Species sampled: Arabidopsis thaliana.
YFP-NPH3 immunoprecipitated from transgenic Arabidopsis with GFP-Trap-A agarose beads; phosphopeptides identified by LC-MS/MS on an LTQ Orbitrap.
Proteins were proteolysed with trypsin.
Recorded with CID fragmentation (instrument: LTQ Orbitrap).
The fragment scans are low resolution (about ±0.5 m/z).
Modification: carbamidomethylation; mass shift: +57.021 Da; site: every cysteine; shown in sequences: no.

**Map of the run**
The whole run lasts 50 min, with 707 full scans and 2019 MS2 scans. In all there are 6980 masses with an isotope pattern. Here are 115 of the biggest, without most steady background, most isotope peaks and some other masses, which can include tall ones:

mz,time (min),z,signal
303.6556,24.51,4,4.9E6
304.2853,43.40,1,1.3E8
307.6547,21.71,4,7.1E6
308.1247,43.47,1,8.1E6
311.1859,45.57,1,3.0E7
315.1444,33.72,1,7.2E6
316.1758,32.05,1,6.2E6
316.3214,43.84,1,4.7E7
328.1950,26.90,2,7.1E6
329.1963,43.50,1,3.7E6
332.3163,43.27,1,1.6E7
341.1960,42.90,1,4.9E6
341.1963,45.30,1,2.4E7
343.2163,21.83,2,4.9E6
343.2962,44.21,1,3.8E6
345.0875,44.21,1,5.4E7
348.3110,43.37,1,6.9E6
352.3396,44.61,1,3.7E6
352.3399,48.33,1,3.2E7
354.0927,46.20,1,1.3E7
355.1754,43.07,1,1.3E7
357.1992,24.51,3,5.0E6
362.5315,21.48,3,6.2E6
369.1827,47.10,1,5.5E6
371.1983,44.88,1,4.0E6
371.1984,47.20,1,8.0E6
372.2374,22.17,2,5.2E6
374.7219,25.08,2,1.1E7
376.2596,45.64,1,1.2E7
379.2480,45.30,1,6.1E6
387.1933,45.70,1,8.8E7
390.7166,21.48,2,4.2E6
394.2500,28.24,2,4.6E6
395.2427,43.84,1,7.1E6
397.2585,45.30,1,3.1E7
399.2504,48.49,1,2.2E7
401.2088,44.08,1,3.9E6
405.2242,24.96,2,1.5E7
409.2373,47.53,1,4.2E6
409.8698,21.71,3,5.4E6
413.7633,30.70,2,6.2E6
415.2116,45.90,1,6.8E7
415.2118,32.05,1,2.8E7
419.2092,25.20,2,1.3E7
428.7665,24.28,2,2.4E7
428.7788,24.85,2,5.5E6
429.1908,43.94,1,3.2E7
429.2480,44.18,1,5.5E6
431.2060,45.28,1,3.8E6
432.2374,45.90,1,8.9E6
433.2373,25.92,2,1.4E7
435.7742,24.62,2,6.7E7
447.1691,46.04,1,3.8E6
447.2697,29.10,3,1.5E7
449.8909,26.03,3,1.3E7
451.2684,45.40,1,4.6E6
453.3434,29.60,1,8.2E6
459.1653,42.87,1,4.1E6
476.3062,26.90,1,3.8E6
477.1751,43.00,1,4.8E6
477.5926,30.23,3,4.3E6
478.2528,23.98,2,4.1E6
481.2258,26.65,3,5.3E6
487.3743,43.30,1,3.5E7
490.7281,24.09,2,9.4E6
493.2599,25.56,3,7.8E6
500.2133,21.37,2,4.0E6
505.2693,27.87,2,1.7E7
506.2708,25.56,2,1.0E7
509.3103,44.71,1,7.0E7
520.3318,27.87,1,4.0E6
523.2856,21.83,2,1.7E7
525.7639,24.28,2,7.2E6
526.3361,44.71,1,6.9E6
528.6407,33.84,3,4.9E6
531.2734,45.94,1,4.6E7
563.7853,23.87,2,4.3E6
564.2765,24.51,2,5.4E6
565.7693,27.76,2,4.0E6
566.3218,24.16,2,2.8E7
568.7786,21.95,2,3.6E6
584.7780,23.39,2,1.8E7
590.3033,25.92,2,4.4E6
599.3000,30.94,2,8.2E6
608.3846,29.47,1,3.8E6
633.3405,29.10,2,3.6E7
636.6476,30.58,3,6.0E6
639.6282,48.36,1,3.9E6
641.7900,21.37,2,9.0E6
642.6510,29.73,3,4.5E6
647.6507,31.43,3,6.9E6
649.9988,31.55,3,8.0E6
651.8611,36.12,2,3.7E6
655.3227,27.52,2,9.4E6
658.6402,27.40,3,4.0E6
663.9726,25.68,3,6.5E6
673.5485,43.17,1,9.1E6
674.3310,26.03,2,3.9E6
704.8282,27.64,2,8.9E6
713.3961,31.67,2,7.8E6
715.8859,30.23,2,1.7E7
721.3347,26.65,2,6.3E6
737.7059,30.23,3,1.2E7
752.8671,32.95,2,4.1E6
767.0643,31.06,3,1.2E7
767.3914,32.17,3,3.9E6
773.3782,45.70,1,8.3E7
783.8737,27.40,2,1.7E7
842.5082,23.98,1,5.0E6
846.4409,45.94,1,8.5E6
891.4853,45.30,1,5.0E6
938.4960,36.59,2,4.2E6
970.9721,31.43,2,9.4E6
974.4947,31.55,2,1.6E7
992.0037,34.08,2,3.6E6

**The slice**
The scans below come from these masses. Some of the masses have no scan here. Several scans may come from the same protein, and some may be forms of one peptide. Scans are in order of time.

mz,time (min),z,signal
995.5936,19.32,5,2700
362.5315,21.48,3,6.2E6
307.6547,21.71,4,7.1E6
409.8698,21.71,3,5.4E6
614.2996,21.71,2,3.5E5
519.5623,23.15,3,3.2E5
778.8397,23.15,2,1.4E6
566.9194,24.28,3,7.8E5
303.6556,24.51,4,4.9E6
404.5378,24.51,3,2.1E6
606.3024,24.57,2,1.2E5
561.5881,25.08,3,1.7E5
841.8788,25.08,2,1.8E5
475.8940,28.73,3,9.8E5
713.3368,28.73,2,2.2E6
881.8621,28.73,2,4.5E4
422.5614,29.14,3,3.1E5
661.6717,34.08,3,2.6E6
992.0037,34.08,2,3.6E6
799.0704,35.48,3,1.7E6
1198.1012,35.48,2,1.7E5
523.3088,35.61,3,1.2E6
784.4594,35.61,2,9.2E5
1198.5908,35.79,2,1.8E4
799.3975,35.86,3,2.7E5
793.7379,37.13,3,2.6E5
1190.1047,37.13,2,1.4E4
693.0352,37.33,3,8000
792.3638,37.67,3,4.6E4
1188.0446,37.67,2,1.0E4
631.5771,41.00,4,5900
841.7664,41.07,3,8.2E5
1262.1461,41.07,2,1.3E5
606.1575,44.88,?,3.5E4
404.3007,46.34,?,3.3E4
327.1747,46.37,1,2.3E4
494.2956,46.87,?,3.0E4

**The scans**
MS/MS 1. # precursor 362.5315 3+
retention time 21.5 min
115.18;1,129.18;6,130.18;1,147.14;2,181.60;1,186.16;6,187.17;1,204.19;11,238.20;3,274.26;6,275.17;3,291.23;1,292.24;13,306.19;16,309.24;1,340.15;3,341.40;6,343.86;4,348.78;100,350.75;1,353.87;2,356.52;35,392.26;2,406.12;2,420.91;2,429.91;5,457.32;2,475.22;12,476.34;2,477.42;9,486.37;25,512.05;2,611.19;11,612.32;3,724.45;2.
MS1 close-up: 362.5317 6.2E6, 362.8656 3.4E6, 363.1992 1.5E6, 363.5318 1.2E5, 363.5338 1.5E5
Labelled peaks: {"parent-H2O+++": 356.52, "y9++": 486.37, "b6++": 306.19, "y5": 475.22, "b6": 611.19, "y2": 204.19, "y9-H2O++": 477.42, "y2-H2O": 186.16, "y1-H2O": 129.18, "y8++": 429.91, "y10+++": 343.86, "y5++": 238.20, "b6 isotope": 612.32, "y8-H2O++": 420.91, "b8++": 406.12, "y5 isotope": 476.34}
Best match: GGLHM[+15.9949]VLSAGK, probability 98%
From: Root phototropism protein 3 (RPT3, Q9FMF5)

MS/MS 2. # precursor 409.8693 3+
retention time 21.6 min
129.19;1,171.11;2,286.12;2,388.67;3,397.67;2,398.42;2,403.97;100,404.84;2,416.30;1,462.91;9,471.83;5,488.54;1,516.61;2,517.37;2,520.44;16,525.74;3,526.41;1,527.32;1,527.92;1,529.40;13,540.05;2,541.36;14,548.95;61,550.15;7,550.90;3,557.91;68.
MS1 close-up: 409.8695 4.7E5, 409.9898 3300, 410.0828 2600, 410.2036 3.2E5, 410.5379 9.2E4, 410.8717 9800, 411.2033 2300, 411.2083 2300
Labelled peaks: {"parent-H2O+++": 403.97, "y9++": 557.91, "y9-H2O++": 548.95, "y8-H2O++": 520.44, "b9++": 541.36, "y8++": 529.40, "y7++": 471.83, "y6++": 398.42}
Best match: IGDM[+15.9949]NFHLHK, probability 98%
From: Root phototropism protein 3 (RPT3, Q9FMF5)

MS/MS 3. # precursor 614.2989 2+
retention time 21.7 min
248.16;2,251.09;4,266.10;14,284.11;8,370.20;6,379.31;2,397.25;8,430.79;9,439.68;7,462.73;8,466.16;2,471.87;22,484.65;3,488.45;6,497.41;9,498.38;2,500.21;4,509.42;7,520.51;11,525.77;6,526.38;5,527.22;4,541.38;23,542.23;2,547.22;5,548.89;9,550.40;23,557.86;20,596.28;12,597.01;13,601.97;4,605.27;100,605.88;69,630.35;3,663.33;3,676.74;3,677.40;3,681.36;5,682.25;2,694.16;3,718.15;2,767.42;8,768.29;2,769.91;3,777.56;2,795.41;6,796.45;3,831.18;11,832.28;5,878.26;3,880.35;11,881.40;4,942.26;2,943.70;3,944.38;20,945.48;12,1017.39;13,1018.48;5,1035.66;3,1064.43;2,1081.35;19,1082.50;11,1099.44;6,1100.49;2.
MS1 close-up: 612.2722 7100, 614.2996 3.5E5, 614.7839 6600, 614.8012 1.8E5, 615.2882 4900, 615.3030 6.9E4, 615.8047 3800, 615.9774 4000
The same neutral mass as scan 2, in a different charge state and at about the same time. Recurring here: that scan's b9++, y7++ and y9++.
Labelled peaks: {"parent-H2O++": 605.27, "b9++": 541.38, "y7++": 471.87, "b8": 944.38, "y9++": 557.86, "b9": 1081.35, "y2-H2O": 266.10, "b8 isotope": 945.48, "b7": 831.18, "b9 isotope": 1082.50, "y9-H2O++": 548.89, "y2": 284.11, "y3": 397.25, "y6": 795.41, "y5": 681.36, "b7 isotope": 832.28, "b5": 547.22, "y5-H2O": 663.33, "b6": 694.16, "y6 isotope": 796.45, "y5 isotope": 682.25, "b9-NH3": 1064.43}
Best match: IGDM[+15.9949]NFHLHK, probability 99%
From: Root phototropism protein 3 (RPT3, Q9FMF5)

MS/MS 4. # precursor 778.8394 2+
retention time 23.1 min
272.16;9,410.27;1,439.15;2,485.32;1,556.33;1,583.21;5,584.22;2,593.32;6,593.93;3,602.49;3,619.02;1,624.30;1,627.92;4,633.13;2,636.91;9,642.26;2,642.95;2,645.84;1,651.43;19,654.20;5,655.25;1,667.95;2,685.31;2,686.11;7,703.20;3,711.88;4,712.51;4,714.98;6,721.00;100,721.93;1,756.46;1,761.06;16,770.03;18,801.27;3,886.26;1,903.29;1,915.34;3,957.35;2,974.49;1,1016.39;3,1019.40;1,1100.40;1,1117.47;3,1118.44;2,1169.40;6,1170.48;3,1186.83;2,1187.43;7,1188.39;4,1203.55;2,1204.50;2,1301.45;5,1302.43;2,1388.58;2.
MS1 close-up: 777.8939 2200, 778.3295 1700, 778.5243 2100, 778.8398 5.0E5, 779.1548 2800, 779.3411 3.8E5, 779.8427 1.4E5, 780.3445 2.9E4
Labelled peaks: {"y12++": 651.43, "parent-H2O++": 770.03, "y2": 272.16, "y6": 654.20, "y5": 583.21, "y12": 1301.45, "y7": 801.27, "y7-H3PO4": 703.20, "y8": 915.34, "y9": 1016.39, "y10": 1117.47, "y12 isotope": 1302.43, "y11": 1204.50, "y13": 1388.58, "y5 isotope": 584.22, "b7": 642.26, "y12-H3PO4": 1203.55, "y3": 439.15, "y5-H3PO4": 485.32, "y6-H3PO4": 556.33, "y6 isotope": 655.25, "y10-H3PO4": 1019.40, "b7-H2O": 624.30}
Best match: APSPSTTNFAGSS[+79.9663]PR, probability 98%
From: Root phototropism protein 3 (RPT3, Q9FMF5)

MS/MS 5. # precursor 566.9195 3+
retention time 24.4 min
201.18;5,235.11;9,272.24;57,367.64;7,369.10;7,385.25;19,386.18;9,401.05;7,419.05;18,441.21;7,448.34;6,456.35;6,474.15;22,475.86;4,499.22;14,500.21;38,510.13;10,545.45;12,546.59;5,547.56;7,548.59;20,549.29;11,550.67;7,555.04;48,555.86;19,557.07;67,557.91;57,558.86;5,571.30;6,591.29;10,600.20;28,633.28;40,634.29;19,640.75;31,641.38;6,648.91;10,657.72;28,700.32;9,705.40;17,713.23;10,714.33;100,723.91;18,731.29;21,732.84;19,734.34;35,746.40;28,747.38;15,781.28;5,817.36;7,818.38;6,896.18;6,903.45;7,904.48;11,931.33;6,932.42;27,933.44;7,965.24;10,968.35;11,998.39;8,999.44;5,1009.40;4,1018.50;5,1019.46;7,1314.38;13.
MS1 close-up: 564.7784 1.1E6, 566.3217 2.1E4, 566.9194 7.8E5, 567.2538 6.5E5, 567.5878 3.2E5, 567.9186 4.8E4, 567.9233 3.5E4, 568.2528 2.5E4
Labelled peaks: {"b13++": 714.33, "y2": 272.24, "y4": 500.21, "y6": 734.34, "y11++": 640.75, "b11++": 600.20, "b12++": 657.72, "b9-H2O++": 474.15, "b7": 731.29, "y9++": 548.59, "y3": 385.25, "y13++": 732.84, "y13-H2O++": 723.91, "b4": 419.05, "b13-H2O++": 705.40, "b12": 1314.38, "y8": 968.35, "b12-H2O++": 648.91, "b7-H2O": 713.23, "b11-H2O++": 591.29, "b9": 965.24, "b2": 235.11, "y6++": 367.64, "y7++": 441.21, "y5": 571.30, "y8-H2O++": 475.86}
Best match: M[+15.9949]SPSPSQSM[+15.9949]YADIPR, probability 99%
From: Root phototropism protein 3 (RPT3, Q9FMF5)

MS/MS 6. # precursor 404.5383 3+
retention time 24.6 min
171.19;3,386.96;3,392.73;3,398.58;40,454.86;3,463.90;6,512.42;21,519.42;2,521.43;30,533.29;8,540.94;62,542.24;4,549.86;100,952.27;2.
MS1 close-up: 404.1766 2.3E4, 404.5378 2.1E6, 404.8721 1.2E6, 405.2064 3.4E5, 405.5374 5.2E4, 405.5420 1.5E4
Relative to scan 3, the neutral mass is about 15.99 Da lighter. Shifted by that mass, divided by the ion's charge: that scan's b9++ to 533.29, y7++ to 463.90, y9++ to 549.86.
Labelled peaks: {"y9++": 549.86, "y9-H2O++": 540.94, "y8++": 521.43, "y8-H2O++": 512.42, "b9++": 533.29, "y7++": 463.90, "y7-H2O++": 454.86, "b2": 171.19}
Best match: IGDMNFHLHK, probability 99%
From: Root phototropism protein 3 (RPT3, Q9FMF5)

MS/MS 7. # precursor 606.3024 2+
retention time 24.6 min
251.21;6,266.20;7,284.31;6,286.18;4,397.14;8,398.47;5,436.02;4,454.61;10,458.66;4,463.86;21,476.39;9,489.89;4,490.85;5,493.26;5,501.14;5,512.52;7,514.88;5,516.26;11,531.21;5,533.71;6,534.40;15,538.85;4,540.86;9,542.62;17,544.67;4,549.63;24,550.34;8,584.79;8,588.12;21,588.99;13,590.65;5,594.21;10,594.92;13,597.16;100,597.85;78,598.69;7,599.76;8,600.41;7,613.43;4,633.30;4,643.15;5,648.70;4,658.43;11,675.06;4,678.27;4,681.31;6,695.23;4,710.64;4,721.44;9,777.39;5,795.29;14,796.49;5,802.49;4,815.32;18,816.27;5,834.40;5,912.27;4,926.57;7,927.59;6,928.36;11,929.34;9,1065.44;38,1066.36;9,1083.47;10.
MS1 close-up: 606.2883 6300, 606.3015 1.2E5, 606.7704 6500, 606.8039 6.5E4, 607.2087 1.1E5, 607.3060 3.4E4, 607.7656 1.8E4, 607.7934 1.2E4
Relative to scan 3, this peptide measures about 15.99 Da lighter. The peaks in common include that scan's y3, y5 and y6. Moved by the same mass: scan 3's b5 to 531.21, b6 to 678.27, b7 to 815.32, b8 to 928.36, b9 to 1065.44.
Labelled peaks: {"parent-H2O++": 597.16, "b9": 1065.44, "y9++": 549.63, "y7++": 463.86, "b7": 815.32, "y4": 534.40, "y6": 795.29, "b8": 928.36, "y4-H2O": 516.26, "b9 isotope": 1066.36, "y9-H2O++": 540.86, "y3": 397.14, "y2-H2O": 266.20, "y5": 681.31, "b5": 531.21, "y6-H2O": 777.39, "b7 isotope": 816.27, "b6": 678.27, "b3": 286.18}
Best match: IGDMNFHLHK, probability 99%
From: Root phototropism protein 3 (RPT3, Q9FMF5)

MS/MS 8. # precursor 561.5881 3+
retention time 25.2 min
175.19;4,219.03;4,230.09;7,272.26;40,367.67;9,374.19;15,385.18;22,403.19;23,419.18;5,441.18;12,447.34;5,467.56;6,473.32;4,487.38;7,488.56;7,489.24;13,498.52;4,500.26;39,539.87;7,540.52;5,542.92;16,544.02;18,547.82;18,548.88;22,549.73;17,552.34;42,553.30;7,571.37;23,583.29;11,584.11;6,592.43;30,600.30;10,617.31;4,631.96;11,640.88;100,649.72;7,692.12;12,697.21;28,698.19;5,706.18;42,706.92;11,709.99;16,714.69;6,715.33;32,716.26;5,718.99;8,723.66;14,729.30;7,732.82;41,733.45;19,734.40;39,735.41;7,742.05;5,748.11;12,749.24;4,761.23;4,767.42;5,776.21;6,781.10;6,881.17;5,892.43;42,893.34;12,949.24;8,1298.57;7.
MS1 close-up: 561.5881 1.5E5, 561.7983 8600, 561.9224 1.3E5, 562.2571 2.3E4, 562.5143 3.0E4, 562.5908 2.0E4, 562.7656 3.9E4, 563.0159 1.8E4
Relative to scan 5, this peptide measures about 15.99 Da lighter. Recurring here: scan 5's y2, y5, y6, y6++, y7++, y9++, y11++ and y13++. Shifted by that mass, divided by the ion's charge: that scan's b2 to 219.03, b4 to 403.19, b7 to 715.33, b12 to 1298.57, b12++ to 649.72.
Labelled peaks: {"y11++": 640.88, "b13++": 706.18, "y13++": 732.82, "y2": 272.26, "y6": 734.40, "y4 or b5": 500.26, "b7": 715.33, "y10++ or b11++": 592.43, "y5": 571.37, "b4": 403.19, "y9++": 548.88, "b4-H2O or y3": 385.18, "b10-H2O++": 547.82, "y7++": 441.18, "b11-H2O++ or y10-H2O++": 583.29, "y11-H2O++": 631.96, "y6++": 367.67, "b12++": 649.72, "y9-H2O++": 539.87, "y6 isotope": 735.41, "b12": 1298.57, "b7 isotope": 716.26, "y14-H2O++": 767.42, "b2": 219.03, "y1": 175.19}
Best match: MSPSPSQSM[+15.9949]YADIPR, probability 99%
From: Root phototropism protein 3 (RPT3, Q9FMF5)

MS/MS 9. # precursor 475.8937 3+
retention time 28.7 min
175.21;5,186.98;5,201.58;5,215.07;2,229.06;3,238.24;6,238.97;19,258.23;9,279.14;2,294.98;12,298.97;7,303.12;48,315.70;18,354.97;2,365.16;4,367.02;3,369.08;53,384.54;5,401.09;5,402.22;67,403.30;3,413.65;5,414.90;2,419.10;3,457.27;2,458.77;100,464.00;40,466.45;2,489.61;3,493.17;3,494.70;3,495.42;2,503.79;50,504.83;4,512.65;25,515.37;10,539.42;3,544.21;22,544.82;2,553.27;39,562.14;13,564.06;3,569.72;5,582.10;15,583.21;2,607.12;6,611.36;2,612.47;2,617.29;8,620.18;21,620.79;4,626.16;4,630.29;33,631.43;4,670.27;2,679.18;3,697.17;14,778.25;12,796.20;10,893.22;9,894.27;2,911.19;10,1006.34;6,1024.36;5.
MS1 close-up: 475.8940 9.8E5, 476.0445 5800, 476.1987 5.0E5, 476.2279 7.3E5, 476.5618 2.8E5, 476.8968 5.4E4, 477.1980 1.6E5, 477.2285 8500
Labelled peaks: {"y3": 402.22, "b9-H2O++": 503.79, "y2": 303.12, "b10-H2O++": 553.27, "y5": 630.29, "b9++": 512.65, "y10++": 620.18, "y5++": 315.70, "b5": 582.10, "b6": 697.17, "b10++": 562.14, "b7-H2O": 778.25, "b8": 911.19, "b7": 796.20, "y4": 515.37, "b8-H2O": 893.22, "y4++": 258.23, "b9-H2O": 1006.34, "b9": 1024.36, "b2": 186.98, "y3++": 201.58, "y9++": 569.72, "b4-H2O": 401.09, "y6++": 365.16, "y5 isotope": 631.43, "y3 isotope": 403.30, "b6-H2O": 679.18, "b4": 419.10, "b5 isotope": 583.21, "b8-H2O isotope": 894.27}
Best match: GETMYDVDLVQR, probability 99%
From: Root phototropism protein 3 (RPT3, Q9FMF5)

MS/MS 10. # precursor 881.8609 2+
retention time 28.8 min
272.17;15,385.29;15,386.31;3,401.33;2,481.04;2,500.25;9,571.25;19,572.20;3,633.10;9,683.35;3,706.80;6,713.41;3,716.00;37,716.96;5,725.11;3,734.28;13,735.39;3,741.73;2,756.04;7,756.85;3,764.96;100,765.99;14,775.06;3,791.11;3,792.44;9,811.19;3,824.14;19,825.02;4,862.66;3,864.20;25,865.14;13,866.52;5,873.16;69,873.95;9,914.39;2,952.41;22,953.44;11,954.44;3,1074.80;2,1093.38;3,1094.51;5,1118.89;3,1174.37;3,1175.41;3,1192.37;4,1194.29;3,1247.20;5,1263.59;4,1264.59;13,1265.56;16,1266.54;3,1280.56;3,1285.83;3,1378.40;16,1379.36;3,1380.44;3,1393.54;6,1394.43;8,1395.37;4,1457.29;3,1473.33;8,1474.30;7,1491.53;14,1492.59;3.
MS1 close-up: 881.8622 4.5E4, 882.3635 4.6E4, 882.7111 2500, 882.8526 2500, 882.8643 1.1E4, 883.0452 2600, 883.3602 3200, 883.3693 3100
Against scan 5, the neutral mass is about 63.97 Da heavier. Recurring here: scan 5's y2, y3, y4, y5 and y6. Shifted by that mass, divided by the ion's charge: scan 5's b12 to 1378.40, y13++ to 764.96.
Labelled peaks: {"y13++": 764.96, "parent-H2O++": 873.16, "y13-H3PO4++": 716.00, "y8": 952.41, "y5": 571.25, "b12": 1378.40, "y3": 385.29, "y2": 272.17, "b13": 1491.53, "y6": 734.28, "y11": 1264.59, "y8 isotope": 953.44, "y11++": 633.10, "y4": 500.25, "b13-H3PO4": 1393.54, "b10-H3PO4": 1094.51, "b10": 1192.37, "b12 isotope": 1379.36, "b10-H2O": 1174.37, "y3 isotope": 386.31, "b7": 811.19, "b7-H3PO4": 713.41, "y5 isotope": 572.20, "b13 isotope": 1492.59, "b12-H3PO4": 1280.56, "y6 isotope": 735.39, "b4-H2O": 481.04}
Best match: M[+15.9949]SPS[+79.9663]PSQSMYADIPR, probability 65% / M[+15.9949]S[+79.9663]PSPSQSMYADIPR, probability 35%
Too few site-determining ions to place the modification firmly.
From: Root phototropism protein 3 (RPT3, Q9FMF5)

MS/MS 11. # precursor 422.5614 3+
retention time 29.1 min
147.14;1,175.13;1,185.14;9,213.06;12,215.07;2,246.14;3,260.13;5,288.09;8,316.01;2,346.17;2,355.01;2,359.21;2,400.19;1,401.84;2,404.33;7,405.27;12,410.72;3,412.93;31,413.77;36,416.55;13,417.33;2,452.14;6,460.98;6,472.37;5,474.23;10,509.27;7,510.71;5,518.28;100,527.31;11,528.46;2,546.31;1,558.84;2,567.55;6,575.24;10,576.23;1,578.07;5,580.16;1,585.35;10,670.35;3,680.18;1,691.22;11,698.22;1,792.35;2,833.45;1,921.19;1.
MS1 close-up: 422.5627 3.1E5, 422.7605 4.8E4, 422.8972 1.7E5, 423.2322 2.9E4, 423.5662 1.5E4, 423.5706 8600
Labelled peaks: {"y9-H2O++": 518.28, "parent-H2O+++": 416.55, "b2": 213.06, "b6": 691.22, "y9++": 527.31, "y5": 575.24, "y4": 474.23, "a2": 185.14, "y5++": 288.09, "b8-H2O++": 452.14, "b5": 578.07, "b9++": 510.71, "y2": 246.14, "y6-H2O": 670.35, "b7": 792.35, "y5 isotope": 576.23}
Best match: LVDSYLTEVAR, probability 99%
From: Root phototropism protein 3 (RPT3, Q9FMF5)

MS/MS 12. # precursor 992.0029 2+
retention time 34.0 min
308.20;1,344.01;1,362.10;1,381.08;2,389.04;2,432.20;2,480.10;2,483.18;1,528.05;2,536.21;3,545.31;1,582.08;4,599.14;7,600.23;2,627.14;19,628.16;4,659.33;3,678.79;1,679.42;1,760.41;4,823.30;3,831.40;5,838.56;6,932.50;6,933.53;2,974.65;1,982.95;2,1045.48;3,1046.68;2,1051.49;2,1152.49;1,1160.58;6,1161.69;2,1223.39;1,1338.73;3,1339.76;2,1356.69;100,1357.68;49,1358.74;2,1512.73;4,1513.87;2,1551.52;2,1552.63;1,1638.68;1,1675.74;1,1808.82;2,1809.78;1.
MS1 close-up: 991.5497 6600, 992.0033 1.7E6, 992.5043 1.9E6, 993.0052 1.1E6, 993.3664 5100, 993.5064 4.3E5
Labelled peaks: {"y13": 1356.69, "y13 isotope": 1357.68, "b5": 627.14, "a5": 599.14, "y11": 1160.58, "y9": 932.50, "y16++": 838.56, "y8": 831.40, "y7": 760.41, "y15": 1512.73, "b5 isotope": 628.16, "y6": 659.33, "y10": 1045.48, "b7": 823.30, "y13-H2O": 1338.73, "b9": 1051.49, "y11 isotope": 1161.69, "y9 isotope": 933.53, "b17": 1808.82, "y4": 432.20, "y10 isotope": 1046.68, "y15 isotope": 1513.87, "b10": 1152.49, "b17 isotope": 1809.78, "b15": 1638.68, "y5": 545.31}
Best match: FCYGVPVDLTATNISGLR, probability 99%
From: Root phototropism protein 3 (RPT3, Q9FMF5)

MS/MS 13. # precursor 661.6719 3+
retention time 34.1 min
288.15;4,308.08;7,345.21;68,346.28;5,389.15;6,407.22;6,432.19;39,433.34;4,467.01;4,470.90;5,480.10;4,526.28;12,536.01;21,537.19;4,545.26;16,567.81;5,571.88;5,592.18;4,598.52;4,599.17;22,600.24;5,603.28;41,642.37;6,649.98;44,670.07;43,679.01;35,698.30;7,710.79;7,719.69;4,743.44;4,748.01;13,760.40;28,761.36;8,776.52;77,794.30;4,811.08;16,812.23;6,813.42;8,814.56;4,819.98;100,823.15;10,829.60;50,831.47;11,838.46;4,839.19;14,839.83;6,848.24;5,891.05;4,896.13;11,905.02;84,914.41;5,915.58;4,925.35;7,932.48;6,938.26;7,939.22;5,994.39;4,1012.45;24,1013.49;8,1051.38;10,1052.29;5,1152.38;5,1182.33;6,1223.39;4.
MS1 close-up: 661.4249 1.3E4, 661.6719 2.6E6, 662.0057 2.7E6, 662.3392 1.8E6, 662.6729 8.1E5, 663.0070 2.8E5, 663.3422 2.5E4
The same neutral mass as scan 12, at another charge and at about the same time. Recurring here: that scan's b9, y4, y5, y7, y8, y9 and y16++.
Labelled peaks: {"b15++": 819.98, "b17++": 905.02, "b14++": 776.52, "y3": 345.21, "y16-H2O++": 829.60, "b11-H2O++": 603.28, "y4": 432.19, "y13++": 679.01, "y7": 760.40, "a5": 599.17, "y5": 545.26, "b15-H2O++": 811.08, "y15-H2O++": 748.01, "b9++": 526.28, "y8": 831.47, "b17-H2O++": 896.13, "b9": 1051.38, "y8-H2O": 813.42, "y7 isotope": 761.36, "b2": 308.08, "b13-H2O++": 710.79, "b8": 938.26, "y6-NH3": 642.37, "y9": 932.48, "y9-H2O": 914.41, "b9 isotope": 1052.29, "b8 isotope": 939.22, "y2": 288.15, "y4 isotope": 433.34, "y16++": 838.46, "y7-NH3": 743.44, "y8-H2O isotope": 814.56}
Best match: FCYGVPVDLTATNISGLR, probability 99%
From: Root phototropism protein 3 (RPT3, Q9FMF5)

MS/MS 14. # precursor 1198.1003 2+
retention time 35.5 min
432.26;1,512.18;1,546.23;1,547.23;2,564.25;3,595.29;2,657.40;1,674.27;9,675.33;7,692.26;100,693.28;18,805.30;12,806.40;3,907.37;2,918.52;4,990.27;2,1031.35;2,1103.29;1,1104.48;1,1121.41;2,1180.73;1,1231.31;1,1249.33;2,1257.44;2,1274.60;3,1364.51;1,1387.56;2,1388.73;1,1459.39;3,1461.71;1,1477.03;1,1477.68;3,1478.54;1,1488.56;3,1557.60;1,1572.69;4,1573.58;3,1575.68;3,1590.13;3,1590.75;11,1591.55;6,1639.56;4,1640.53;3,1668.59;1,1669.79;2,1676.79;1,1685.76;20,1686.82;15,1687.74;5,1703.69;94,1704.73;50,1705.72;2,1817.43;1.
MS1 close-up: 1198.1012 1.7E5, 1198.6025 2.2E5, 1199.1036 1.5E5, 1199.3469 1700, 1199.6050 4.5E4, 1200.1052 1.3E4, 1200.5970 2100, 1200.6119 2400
Labelled peaks: {"y6": 692.26, "b15": 1703.69, "b15 isotope": 1704.73, "b15-H2O": 1685.76, "y6 isotope": 693.28, "b15-H2O isotope": 1686.82, "y7": 805.30, "b14": 1590.75, "y6-H2O": 674.27, "b14 isotope": 1591.55, "b14-H2O": 1572.69, "y8": 918.52, "b14-H2O isotope": 1573.58, "y11": 1274.60, "b13": 1477.68, "y7 isotope": 806.40, "y12": 1387.56, "b8": 907.37, "y15-H2O": 1669.79, "b13 isotope": 1478.54, "y12 isotope": 1388.73, "b12": 1364.51}
Best match: VGM[+15.9949]QFEQATLQDLLIPGYNNK, probability 99%
From: Root phototropism protein 3 (RPT3, Q9FMF5)

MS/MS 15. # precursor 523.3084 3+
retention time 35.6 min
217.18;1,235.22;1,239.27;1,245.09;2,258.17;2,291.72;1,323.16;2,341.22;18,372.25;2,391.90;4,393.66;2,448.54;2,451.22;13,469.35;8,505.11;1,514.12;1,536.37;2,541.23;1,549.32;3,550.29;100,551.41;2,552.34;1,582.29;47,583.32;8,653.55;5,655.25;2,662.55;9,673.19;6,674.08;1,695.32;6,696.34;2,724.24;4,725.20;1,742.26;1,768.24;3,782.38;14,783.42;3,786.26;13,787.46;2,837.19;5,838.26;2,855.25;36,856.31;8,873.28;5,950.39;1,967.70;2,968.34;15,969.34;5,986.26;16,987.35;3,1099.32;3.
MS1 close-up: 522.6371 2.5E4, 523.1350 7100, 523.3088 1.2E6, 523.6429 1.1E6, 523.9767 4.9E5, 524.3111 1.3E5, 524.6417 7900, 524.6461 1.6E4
Labelled peaks: {"b10++": 550.29, "y5": 582.29, "b8-H2O": 855.25, "b9": 986.26, "b9-H2O": 968.34, "y7": 782.38, "b7": 786.26, "y4-H2O": 451.22, "y12++": 662.55, "y4": 469.35, "b8-H2O isotope": 856.31, "y5 isotope": 583.32, "b6": 673.19, "y6": 695.32, "b8": 873.28, "b9-H2O isotope": 969.34, "y7++": 391.90, "b9 isotope": 987.35, "y7 isotope": 783.42, "b7-H2O": 768.24, "b10": 1099.32, "b6-H2O": 655.25, "b7 isotope": 787.46, "b2": 245.09, "y6 isotope": 696.34, "b6 isotope": 674.08}
Best match: MIVESLISIIPPQK, probability 99%
From: Root phototropism protein 3 (RPT3, Q9FMF5)

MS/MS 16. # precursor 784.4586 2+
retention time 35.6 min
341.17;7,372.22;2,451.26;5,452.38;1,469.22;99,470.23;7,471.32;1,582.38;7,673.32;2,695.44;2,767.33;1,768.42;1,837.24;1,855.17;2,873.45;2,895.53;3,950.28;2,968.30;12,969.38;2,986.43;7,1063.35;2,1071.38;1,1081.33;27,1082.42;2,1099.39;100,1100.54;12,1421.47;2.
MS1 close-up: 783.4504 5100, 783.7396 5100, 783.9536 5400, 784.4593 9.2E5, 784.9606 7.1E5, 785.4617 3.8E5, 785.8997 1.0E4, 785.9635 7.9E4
The same neutral mass as scan 15, in a different charge state and at about the same time. The peaks in common include scan 15's b6, b8, b9, y4, y5 and y6.
Labelled peaks: {"y4": 469.22, "y4 isotope": 470.23, "b9": 986.43, "y5": 582.38, "y4-H2O": 451.26, "y8": 895.53, "y6": 695.44, "b6": 673.32, "y3": 372.22, "b8": 873.45, "b7-H2O": 768.42, "y4-H2O isotope": 452.38}
Best match: MIVESLISIIPPQK, probability 90%
From: Root phototropism protein 3 (RPT3, Q9FMF5)

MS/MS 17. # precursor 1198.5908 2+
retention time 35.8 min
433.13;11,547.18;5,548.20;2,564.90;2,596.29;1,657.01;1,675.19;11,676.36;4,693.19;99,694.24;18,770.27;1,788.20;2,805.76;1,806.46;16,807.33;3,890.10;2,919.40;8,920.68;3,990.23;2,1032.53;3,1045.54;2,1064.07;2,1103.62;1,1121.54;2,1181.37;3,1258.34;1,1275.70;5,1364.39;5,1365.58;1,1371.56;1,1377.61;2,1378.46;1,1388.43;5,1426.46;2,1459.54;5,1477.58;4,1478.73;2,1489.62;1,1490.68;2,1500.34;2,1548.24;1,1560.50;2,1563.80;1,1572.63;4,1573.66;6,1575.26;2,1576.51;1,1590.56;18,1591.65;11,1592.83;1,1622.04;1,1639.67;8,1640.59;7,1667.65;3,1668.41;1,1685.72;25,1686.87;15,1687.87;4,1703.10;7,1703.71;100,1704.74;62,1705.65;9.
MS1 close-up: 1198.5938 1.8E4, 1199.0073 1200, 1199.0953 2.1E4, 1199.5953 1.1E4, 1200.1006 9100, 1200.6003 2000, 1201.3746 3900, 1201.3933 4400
Labelled peaks: {"b15": 1703.71, "y6": 693.19, "b15 isotope": 1704.74, "b15-H2O": 1685.72, "b14": 1590.56, "y6 isotope": 694.24, "y7": 806.46, "b15-H2O isotope": 1686.87, "y6-H2O": 675.19, "b14 isotope": 1591.65, "y8": 919.40, "b14-NH3": 1573.66, "b12": 1364.39, "y12": 1388.43, "y11": 1275.70, "b13-H2O": 1459.54, "b13": 1477.58, "b14-H2O": 1572.63, "y6-H2O isotope": 676.36, "y7 isotope": 807.33, "y9": 1032.53, "b8-NH3": 890.10, "b13 isotope": 1478.73, "b12 isotope": 1365.58}
Best match: VGM[+15.9949]QFEQATLQDLLIPGYNN[+0.9840]K, probability 45% / VGM[+15.9949]QFEQATLQDLLIPGYN[+0.9840]NK, probability 45% / another sequence or form, probability 10%
Too few site-determining ions to place the modification firmly.
From: Root phototropism protein 3 (RPT3, Q9FMF5)

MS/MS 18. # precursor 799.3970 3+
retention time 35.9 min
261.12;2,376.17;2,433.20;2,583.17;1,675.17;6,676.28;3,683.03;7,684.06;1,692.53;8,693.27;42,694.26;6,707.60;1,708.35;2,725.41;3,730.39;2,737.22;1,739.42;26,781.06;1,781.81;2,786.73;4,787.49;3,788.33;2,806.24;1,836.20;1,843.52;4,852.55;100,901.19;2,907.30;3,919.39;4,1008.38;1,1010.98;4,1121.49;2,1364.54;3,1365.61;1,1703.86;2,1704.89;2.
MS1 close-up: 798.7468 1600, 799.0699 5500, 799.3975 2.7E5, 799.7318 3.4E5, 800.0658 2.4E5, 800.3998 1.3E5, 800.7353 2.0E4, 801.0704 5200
Relative to scan 14, the neutral mass is about 0.98 Da heavier. The peaks in common include scan 14's b8, b12 and b15.
Labelled peaks: {"b15++": 852.55, "y6": 693.27, "b13++": 739.42, "b12++": 683.03, "y6 isotope": 694.26, "y6-H2O": 675.17, "b18++": 1010.98, "b14-H2O++": 786.73, "y8": 919.39, "b15-H2O++": 843.52, "b8": 907.30, "b12": 1364.54, "b13-H2O++": 730.39, "b15": 1703.86, "b15 isotope": 1704.89, "y3": 376.17, "y2": 261.12, "b10": 1121.49, "b9": 1008.38, "b12 isotope": 1365.61}
Best match: VGM[+15.9949]QFEQATLQDLLIPGYN[+0.9840]NK, probability 80% / VGM[+15.9949]QFEQATLQDLLIPGYNN[+0.9840]K, probability 20%
Too few site-determining ions to place the modification firmly.
From: Root phototropism protein 3 (RPT3, Q9FMF5)

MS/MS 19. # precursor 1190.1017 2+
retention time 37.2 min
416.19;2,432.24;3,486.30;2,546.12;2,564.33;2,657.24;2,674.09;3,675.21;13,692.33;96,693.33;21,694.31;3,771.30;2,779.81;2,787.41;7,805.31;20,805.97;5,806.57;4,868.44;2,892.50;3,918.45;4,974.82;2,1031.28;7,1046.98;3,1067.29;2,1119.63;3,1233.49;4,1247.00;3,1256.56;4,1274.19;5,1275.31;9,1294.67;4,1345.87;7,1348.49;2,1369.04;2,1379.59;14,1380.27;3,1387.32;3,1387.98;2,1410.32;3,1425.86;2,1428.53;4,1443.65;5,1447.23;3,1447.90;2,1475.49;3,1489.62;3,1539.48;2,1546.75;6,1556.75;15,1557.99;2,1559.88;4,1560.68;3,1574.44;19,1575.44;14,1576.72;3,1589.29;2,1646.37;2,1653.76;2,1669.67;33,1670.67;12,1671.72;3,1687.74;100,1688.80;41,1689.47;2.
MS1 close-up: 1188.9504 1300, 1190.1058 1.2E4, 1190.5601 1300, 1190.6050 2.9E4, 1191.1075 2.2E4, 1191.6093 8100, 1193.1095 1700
Against scan 14, the neutral mass is about 16.00 Da lighter. Recurring here: that scan's y7 and y8. Moved by the same mass: scan 14's b12 to 1348.49, b14 to 1574.44.
Labelled peaks: {"y15 or b15": 1687.74, "y6 or b6": 692.33, "b15-H2O": 1669.67, "y7": 805.31, "b14": 1574.44, "b14-H2O": 1556.75, "b14 isotope": 1575.44, "b6-NH3 or y6-NH3": 675.21, "b15-H2O isotope": 1670.67, "y7-H2O": 787.41, "a14": 1546.75, "b13-H2O": 1443.65, "y14": 1559.88, "y8": 918.45, "b11": 1233.49, "y11-H2O": 1256.56, "b5-NH3": 546.12, "b12": 1348.49}
Best match: VGMQFEQATLQDLLIPGYNNK, probability 99%
From: Root phototropism protein 3 (RPT3, Q9FMF5)

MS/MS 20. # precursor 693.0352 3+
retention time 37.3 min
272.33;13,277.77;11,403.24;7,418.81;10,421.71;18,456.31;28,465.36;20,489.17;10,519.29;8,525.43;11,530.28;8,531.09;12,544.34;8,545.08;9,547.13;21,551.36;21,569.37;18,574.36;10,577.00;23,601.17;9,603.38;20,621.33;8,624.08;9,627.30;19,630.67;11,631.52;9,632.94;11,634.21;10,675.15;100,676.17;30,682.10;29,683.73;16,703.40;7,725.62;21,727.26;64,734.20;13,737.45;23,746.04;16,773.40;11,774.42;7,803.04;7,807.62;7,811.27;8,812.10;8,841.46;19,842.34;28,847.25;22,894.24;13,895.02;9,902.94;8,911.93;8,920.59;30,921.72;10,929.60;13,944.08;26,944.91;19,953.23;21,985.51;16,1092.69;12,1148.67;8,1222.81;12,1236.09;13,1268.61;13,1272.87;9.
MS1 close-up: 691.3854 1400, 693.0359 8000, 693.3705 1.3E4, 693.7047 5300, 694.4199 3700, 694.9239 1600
Labelled peaks: {"y6": 727.26, "b5": 456.31, "y7": 842.34, "b6-H2O": 551.36, "y17++": 953.23, "y10++": 603.38, "y8++": 465.36, "b6": 569.37, "y7++": 421.71, "b10": 985.51, "b8": 773.40, "y14++": 811.27, "b11": 1148.67}
Best match: TAVLALGFVLYSDPEQTPR, probability 99%
From: 26S proteasome non-ATPase regulatory subunit 1 homolog A (RPN2A, O48844) (or a close relative)

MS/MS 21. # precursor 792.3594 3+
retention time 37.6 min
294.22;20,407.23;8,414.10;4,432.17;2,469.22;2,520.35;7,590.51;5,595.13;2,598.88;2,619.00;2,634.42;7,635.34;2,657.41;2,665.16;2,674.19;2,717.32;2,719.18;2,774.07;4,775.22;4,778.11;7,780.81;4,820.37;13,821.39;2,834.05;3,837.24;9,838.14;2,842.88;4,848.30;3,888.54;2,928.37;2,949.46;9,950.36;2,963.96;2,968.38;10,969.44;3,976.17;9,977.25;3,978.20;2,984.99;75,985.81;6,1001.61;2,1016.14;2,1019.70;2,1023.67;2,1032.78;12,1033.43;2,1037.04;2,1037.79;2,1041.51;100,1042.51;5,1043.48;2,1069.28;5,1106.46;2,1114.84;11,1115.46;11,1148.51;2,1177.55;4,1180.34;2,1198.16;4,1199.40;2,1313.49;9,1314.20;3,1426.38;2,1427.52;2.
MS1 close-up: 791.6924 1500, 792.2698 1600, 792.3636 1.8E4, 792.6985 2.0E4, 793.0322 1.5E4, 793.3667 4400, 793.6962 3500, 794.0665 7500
Labelled peaks: {"b18++": 1041.51, "b17++": 984.99, "y2": 294.22, "y7": 820.37, "b18-H2O++ or b18-NH3++": 1032.78, "b19++": 1115.46, "b8": 968.38, "b7": 837.24, "b17-H2O++": 976.17, "y8": 949.46, "b11": 1313.49, "y3": 407.23, "y4": 520.35, "y5": 634.42, "b9": 1069.28, "b14++": 842.88, "b4-H2O": 414.10, "y10": 1177.55, "b8 isotope": 969.44, "b5": 595.13, "b4": 432.17, "b11++": 657.41, "b16++": 928.37, "y7 isotope": 821.39, "b7 isotope": 838.14, "y5 isotope": 635.34}
Best match: CAAEYLEMTEDLEEGNLIFK, probability 99%
From: Root phototropism protein 3 (RPT3, Q9FMF5)

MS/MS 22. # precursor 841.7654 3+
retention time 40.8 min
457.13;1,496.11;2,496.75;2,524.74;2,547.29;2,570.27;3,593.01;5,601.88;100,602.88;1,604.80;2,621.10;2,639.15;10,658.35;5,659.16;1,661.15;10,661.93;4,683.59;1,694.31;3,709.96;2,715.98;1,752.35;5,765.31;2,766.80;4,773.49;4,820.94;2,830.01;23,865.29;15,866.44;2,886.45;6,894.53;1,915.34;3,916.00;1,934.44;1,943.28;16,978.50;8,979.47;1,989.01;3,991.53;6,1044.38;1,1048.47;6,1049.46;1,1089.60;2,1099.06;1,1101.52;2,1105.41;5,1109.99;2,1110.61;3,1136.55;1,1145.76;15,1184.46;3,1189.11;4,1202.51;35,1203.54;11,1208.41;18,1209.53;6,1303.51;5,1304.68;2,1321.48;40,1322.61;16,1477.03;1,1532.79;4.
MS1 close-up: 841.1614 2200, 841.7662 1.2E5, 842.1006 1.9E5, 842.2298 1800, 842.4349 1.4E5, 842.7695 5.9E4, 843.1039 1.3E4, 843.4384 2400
Labelled peaks: {"y12++": 601.88, "b12": 1321.48, "y12": 1202.51, "y16++": 830.01, "b11": 1208.41, "b12 isotope": 1322.61, "y18++": 943.28, "b22++": 1145.76, "b8": 865.29, "y12 isotope": 1203.54, "b6": 639.15, "b12++": 661.15, "b9": 978.50, "y9": 991.53, "y17++": 886.45, "b11 isotope": 1209.53, "y10": 1048.47, "b7": 752.35, "y13++": 658.35, "y11": 1105.41, "b12-H2O": 1303.51, "b15++": 766.80, "y15++": 773.49, "b23++": 1189.11, "b15": 1532.79, "b19++": 989.01, "y6": 694.31, "b18++": 915.34, "y12-H2O": 1184.46, "y21-H2O++": 1089.60, "y9++": 496.11, "y5": 547.29, "y7": 765.31, "b8 isotope": 866.44, "b12-H2O isotope": 1304.68, "y10 isotope": 1049.46, "b9 isotope": 979.47}
Best match: DPDPTILILDDLPGGPEAFELASK, probability 99%
From: Root phototropism protein 3 (RPT3, Q9FMF5)

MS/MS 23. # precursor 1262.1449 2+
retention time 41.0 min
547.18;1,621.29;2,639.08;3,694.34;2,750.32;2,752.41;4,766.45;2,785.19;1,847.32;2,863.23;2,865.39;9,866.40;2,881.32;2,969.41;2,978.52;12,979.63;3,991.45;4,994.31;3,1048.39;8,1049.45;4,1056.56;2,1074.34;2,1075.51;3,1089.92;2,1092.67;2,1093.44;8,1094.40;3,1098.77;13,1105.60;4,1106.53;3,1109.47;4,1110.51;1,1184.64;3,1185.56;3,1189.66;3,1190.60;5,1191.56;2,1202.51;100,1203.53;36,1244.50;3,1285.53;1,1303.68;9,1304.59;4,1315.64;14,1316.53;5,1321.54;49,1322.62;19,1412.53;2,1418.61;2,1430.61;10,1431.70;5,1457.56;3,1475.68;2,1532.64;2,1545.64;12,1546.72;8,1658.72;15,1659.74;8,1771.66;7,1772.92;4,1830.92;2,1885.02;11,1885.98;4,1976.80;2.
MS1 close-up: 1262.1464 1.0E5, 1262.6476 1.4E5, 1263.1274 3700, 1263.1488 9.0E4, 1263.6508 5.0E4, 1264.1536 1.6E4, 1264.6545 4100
The same neutral mass as scan 22, at another charge and at about the same time. Shared peaks include scan 22's b12, b15, y5, y6, y9, y10, y11 and y12.
Labelled peaks: {"y12": 1202.51, "b12": 1321.54, "y12 isotope": 1203.53, "b12 isotope": 1322.62, "y16": 1658.72, "y13": 1315.64, "y21++": 1098.77, "b9": 978.52, "y15": 1545.64, "y18": 1885.02, "y14": 1430.61, "b8": 865.39, "b12-H2O": 1303.68, "b10": 1093.44, "y10": 1048.39, "y15 isotope": 1546.72, "y16 isotope": 1659.74, "y13 isotope": 1316.53, "y14 isotope": 1431.70, "b11-H2O": 1190.60, "y9": 991.45, "b7": 752.41, "y18 isotope": 1885.98, "y10 isotope": 1049.45, "y11": 1105.60, "y12-NH3": 1185.56, "b14-H2O": 1457.56, "b9 isotope": 979.63, "b10 isotope": 1094.40, "y12-H2O": 1184.64, "y11 isotope": 1106.53, "b6": 639.08, "b10-H2O": 1075.51, "b13": 1418.61, "b15": 1532.64, "b19": 1976.80, "b8 isotope": 866.40, "b14": 1475.68, "b11-H2O isotope": 1191.56, "y6": 694.34, "b8-H2O": 847.32, "y5": 547.18}
Best match: DPDPTILILDDLPGGPEAFELASK, probability 99%
From: Root phototropism protein 3 (RPT3, Q9FMF5)

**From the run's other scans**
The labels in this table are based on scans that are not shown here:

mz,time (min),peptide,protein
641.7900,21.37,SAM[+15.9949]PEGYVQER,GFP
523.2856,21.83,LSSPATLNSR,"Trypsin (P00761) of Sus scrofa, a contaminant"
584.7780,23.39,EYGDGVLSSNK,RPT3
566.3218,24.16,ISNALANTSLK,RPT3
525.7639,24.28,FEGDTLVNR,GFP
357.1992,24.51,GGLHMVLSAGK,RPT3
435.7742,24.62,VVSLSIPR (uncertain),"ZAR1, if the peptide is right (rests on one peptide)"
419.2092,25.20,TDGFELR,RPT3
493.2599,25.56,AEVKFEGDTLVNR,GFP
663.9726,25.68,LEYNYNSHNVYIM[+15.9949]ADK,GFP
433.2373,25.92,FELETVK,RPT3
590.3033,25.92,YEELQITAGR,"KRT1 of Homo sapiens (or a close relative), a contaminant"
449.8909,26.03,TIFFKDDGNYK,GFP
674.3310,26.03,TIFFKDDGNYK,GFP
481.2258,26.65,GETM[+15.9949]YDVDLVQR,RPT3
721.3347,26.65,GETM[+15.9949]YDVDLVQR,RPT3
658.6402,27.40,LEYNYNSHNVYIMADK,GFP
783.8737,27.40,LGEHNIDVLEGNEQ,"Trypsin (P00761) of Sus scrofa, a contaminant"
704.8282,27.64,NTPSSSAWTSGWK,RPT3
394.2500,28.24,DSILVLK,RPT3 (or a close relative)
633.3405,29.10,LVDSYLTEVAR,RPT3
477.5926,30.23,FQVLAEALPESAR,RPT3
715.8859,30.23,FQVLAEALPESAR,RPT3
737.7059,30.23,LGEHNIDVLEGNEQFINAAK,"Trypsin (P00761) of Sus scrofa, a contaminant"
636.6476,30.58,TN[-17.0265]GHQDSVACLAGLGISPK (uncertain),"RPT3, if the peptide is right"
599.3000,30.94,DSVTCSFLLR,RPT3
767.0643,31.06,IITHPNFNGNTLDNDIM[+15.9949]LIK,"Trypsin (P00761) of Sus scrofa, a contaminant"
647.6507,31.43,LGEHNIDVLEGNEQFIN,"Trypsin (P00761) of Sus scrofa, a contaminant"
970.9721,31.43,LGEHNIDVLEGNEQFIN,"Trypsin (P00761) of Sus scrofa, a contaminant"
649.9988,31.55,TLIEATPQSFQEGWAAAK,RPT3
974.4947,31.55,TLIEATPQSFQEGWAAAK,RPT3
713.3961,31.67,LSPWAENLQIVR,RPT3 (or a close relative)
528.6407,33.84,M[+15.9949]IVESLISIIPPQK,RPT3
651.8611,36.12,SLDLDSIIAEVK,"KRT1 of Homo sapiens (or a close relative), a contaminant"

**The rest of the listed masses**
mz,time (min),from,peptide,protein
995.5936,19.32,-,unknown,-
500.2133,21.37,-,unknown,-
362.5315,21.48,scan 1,GGLHM[+15.9949]VLSAGK,RPT3
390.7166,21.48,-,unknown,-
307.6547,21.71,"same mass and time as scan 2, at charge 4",IGDM[+15.9949]NFHLHK,RPT3
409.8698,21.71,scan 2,IGDM[+15.9949]NFHLHK,RPT3
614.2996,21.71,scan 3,IGDM[+15.9949]NFHLHK,RPT3
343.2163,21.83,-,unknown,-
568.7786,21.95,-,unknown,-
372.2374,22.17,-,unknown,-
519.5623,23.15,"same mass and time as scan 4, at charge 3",APSPSTTNFAGSS[+79.9663]PR,RPT3
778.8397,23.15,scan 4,APSPSTTNFAGSS[+79.9663]PR,RPT3
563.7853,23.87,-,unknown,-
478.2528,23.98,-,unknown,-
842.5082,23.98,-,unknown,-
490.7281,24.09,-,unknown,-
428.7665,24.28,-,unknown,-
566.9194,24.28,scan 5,M[+15.9949]SPSPSQSM[+15.9949]YADIPR,RPT3
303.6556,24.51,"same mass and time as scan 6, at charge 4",IGDMNFHLHK,RPT3
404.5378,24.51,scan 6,IGDMNFHLHK,RPT3
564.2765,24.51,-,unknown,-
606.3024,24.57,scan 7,IGDMNFHLHK,RPT3
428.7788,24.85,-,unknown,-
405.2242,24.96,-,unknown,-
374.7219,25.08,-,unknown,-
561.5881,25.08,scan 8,MSPSPSQSM[+15.9949]YADIPR,RPT3
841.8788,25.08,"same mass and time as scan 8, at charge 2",MSPSPSQSM[+15.9949]YADIPR,RPT3
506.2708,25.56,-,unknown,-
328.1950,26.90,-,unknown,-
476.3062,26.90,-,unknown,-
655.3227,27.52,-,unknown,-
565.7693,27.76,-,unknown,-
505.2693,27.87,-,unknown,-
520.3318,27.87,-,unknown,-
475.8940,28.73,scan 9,GETMYDVDLVQR,RPT3
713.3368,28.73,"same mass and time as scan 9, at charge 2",GETMYDVDLVQR,RPT3
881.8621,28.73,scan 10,M[+15.9949]SPS[+79.9663]PSQSMYADIPR (site uncertain),RPT3
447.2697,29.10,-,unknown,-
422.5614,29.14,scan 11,LVDSYLTEVAR,RPT3
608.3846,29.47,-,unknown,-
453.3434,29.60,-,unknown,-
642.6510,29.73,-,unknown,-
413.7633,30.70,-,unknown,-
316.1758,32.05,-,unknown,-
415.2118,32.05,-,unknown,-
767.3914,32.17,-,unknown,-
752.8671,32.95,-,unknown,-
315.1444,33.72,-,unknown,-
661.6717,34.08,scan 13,FCYGVPVDLTATNISGLR,RPT3
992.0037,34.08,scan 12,FCYGVPVDLTATNISGLR,RPT3
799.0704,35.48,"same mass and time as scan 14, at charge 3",VGM[+15.9949]QFEQATLQDLLIPGYNNK,RPT3
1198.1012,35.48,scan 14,VGM[+15.9949]QFEQATLQDLLIPGYNNK,RPT3
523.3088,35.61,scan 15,MIVESLISIIPPQK,RPT3
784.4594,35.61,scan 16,MIVESLISIIPPQK,RPT3
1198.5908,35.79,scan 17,VGM[+15.9949]QFEQATLQDLLIPGYNN[+0.9840]K (site uncertain),RPT3
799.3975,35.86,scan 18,VGM[+15.9949]QFEQATLQDLLIPGYN[+0.9840]NK (site uncertain),RPT3
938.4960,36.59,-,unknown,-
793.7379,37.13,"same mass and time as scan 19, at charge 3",VGMQFEQATLQDLLIPGYNNK,RPT3
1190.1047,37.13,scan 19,VGMQFEQATLQDLLIPGYNNK,RPT3
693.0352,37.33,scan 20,TAVLALGFVLYSDPEQTPR,RPN2A (or a close relative)
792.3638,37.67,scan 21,CAAEYLEMTEDLEEGNLIFK,RPT3
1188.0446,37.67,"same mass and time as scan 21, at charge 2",CAAEYLEMTEDLEEGNLIFK,RPT3
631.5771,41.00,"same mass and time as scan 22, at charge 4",DPDPTILILDDLPGGPEAFELASK,RPT3
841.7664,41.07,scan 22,DPDPTILILDDLPGGPEAFELASK,RPT3
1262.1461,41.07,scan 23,DPDPTILILDDLPGGPEAFELASK,RPT3
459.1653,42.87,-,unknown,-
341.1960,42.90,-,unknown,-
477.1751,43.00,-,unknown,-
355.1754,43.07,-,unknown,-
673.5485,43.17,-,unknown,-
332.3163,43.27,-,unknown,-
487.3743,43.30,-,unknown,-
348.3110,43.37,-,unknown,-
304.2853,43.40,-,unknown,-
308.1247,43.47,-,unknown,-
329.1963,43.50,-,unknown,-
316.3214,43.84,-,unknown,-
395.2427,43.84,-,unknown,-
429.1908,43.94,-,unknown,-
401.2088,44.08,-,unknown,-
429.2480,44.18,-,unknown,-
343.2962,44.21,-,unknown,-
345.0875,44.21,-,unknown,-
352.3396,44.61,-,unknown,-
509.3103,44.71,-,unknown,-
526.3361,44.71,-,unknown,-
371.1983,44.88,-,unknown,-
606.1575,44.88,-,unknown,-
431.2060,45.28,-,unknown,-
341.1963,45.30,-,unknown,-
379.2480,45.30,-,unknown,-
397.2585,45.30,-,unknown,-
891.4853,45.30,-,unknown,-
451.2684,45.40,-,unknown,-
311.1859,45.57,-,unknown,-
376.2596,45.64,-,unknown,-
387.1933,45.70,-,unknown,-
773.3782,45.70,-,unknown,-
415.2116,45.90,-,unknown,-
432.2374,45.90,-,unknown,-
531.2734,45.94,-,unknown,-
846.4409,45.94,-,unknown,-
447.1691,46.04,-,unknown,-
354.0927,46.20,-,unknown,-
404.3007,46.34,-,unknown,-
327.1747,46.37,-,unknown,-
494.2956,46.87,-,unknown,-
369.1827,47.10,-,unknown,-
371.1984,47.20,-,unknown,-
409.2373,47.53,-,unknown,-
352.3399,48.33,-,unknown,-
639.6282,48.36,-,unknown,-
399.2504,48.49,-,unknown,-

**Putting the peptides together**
- Scans 1, 2, 3, 4, 5, 6, 7, 8, 9, 10, 11, 12, 13, 14, 15, 16, 17, 18, 19, 21, 22 and 23: 11 peptides of Root phototropism protein 3 (RPT3, Q9FMF5). These scans cover residues 60-69, 88-149, 211-225, 342-352, 375-388, 420-452, 471-485 and 508-518 of its 746 residues.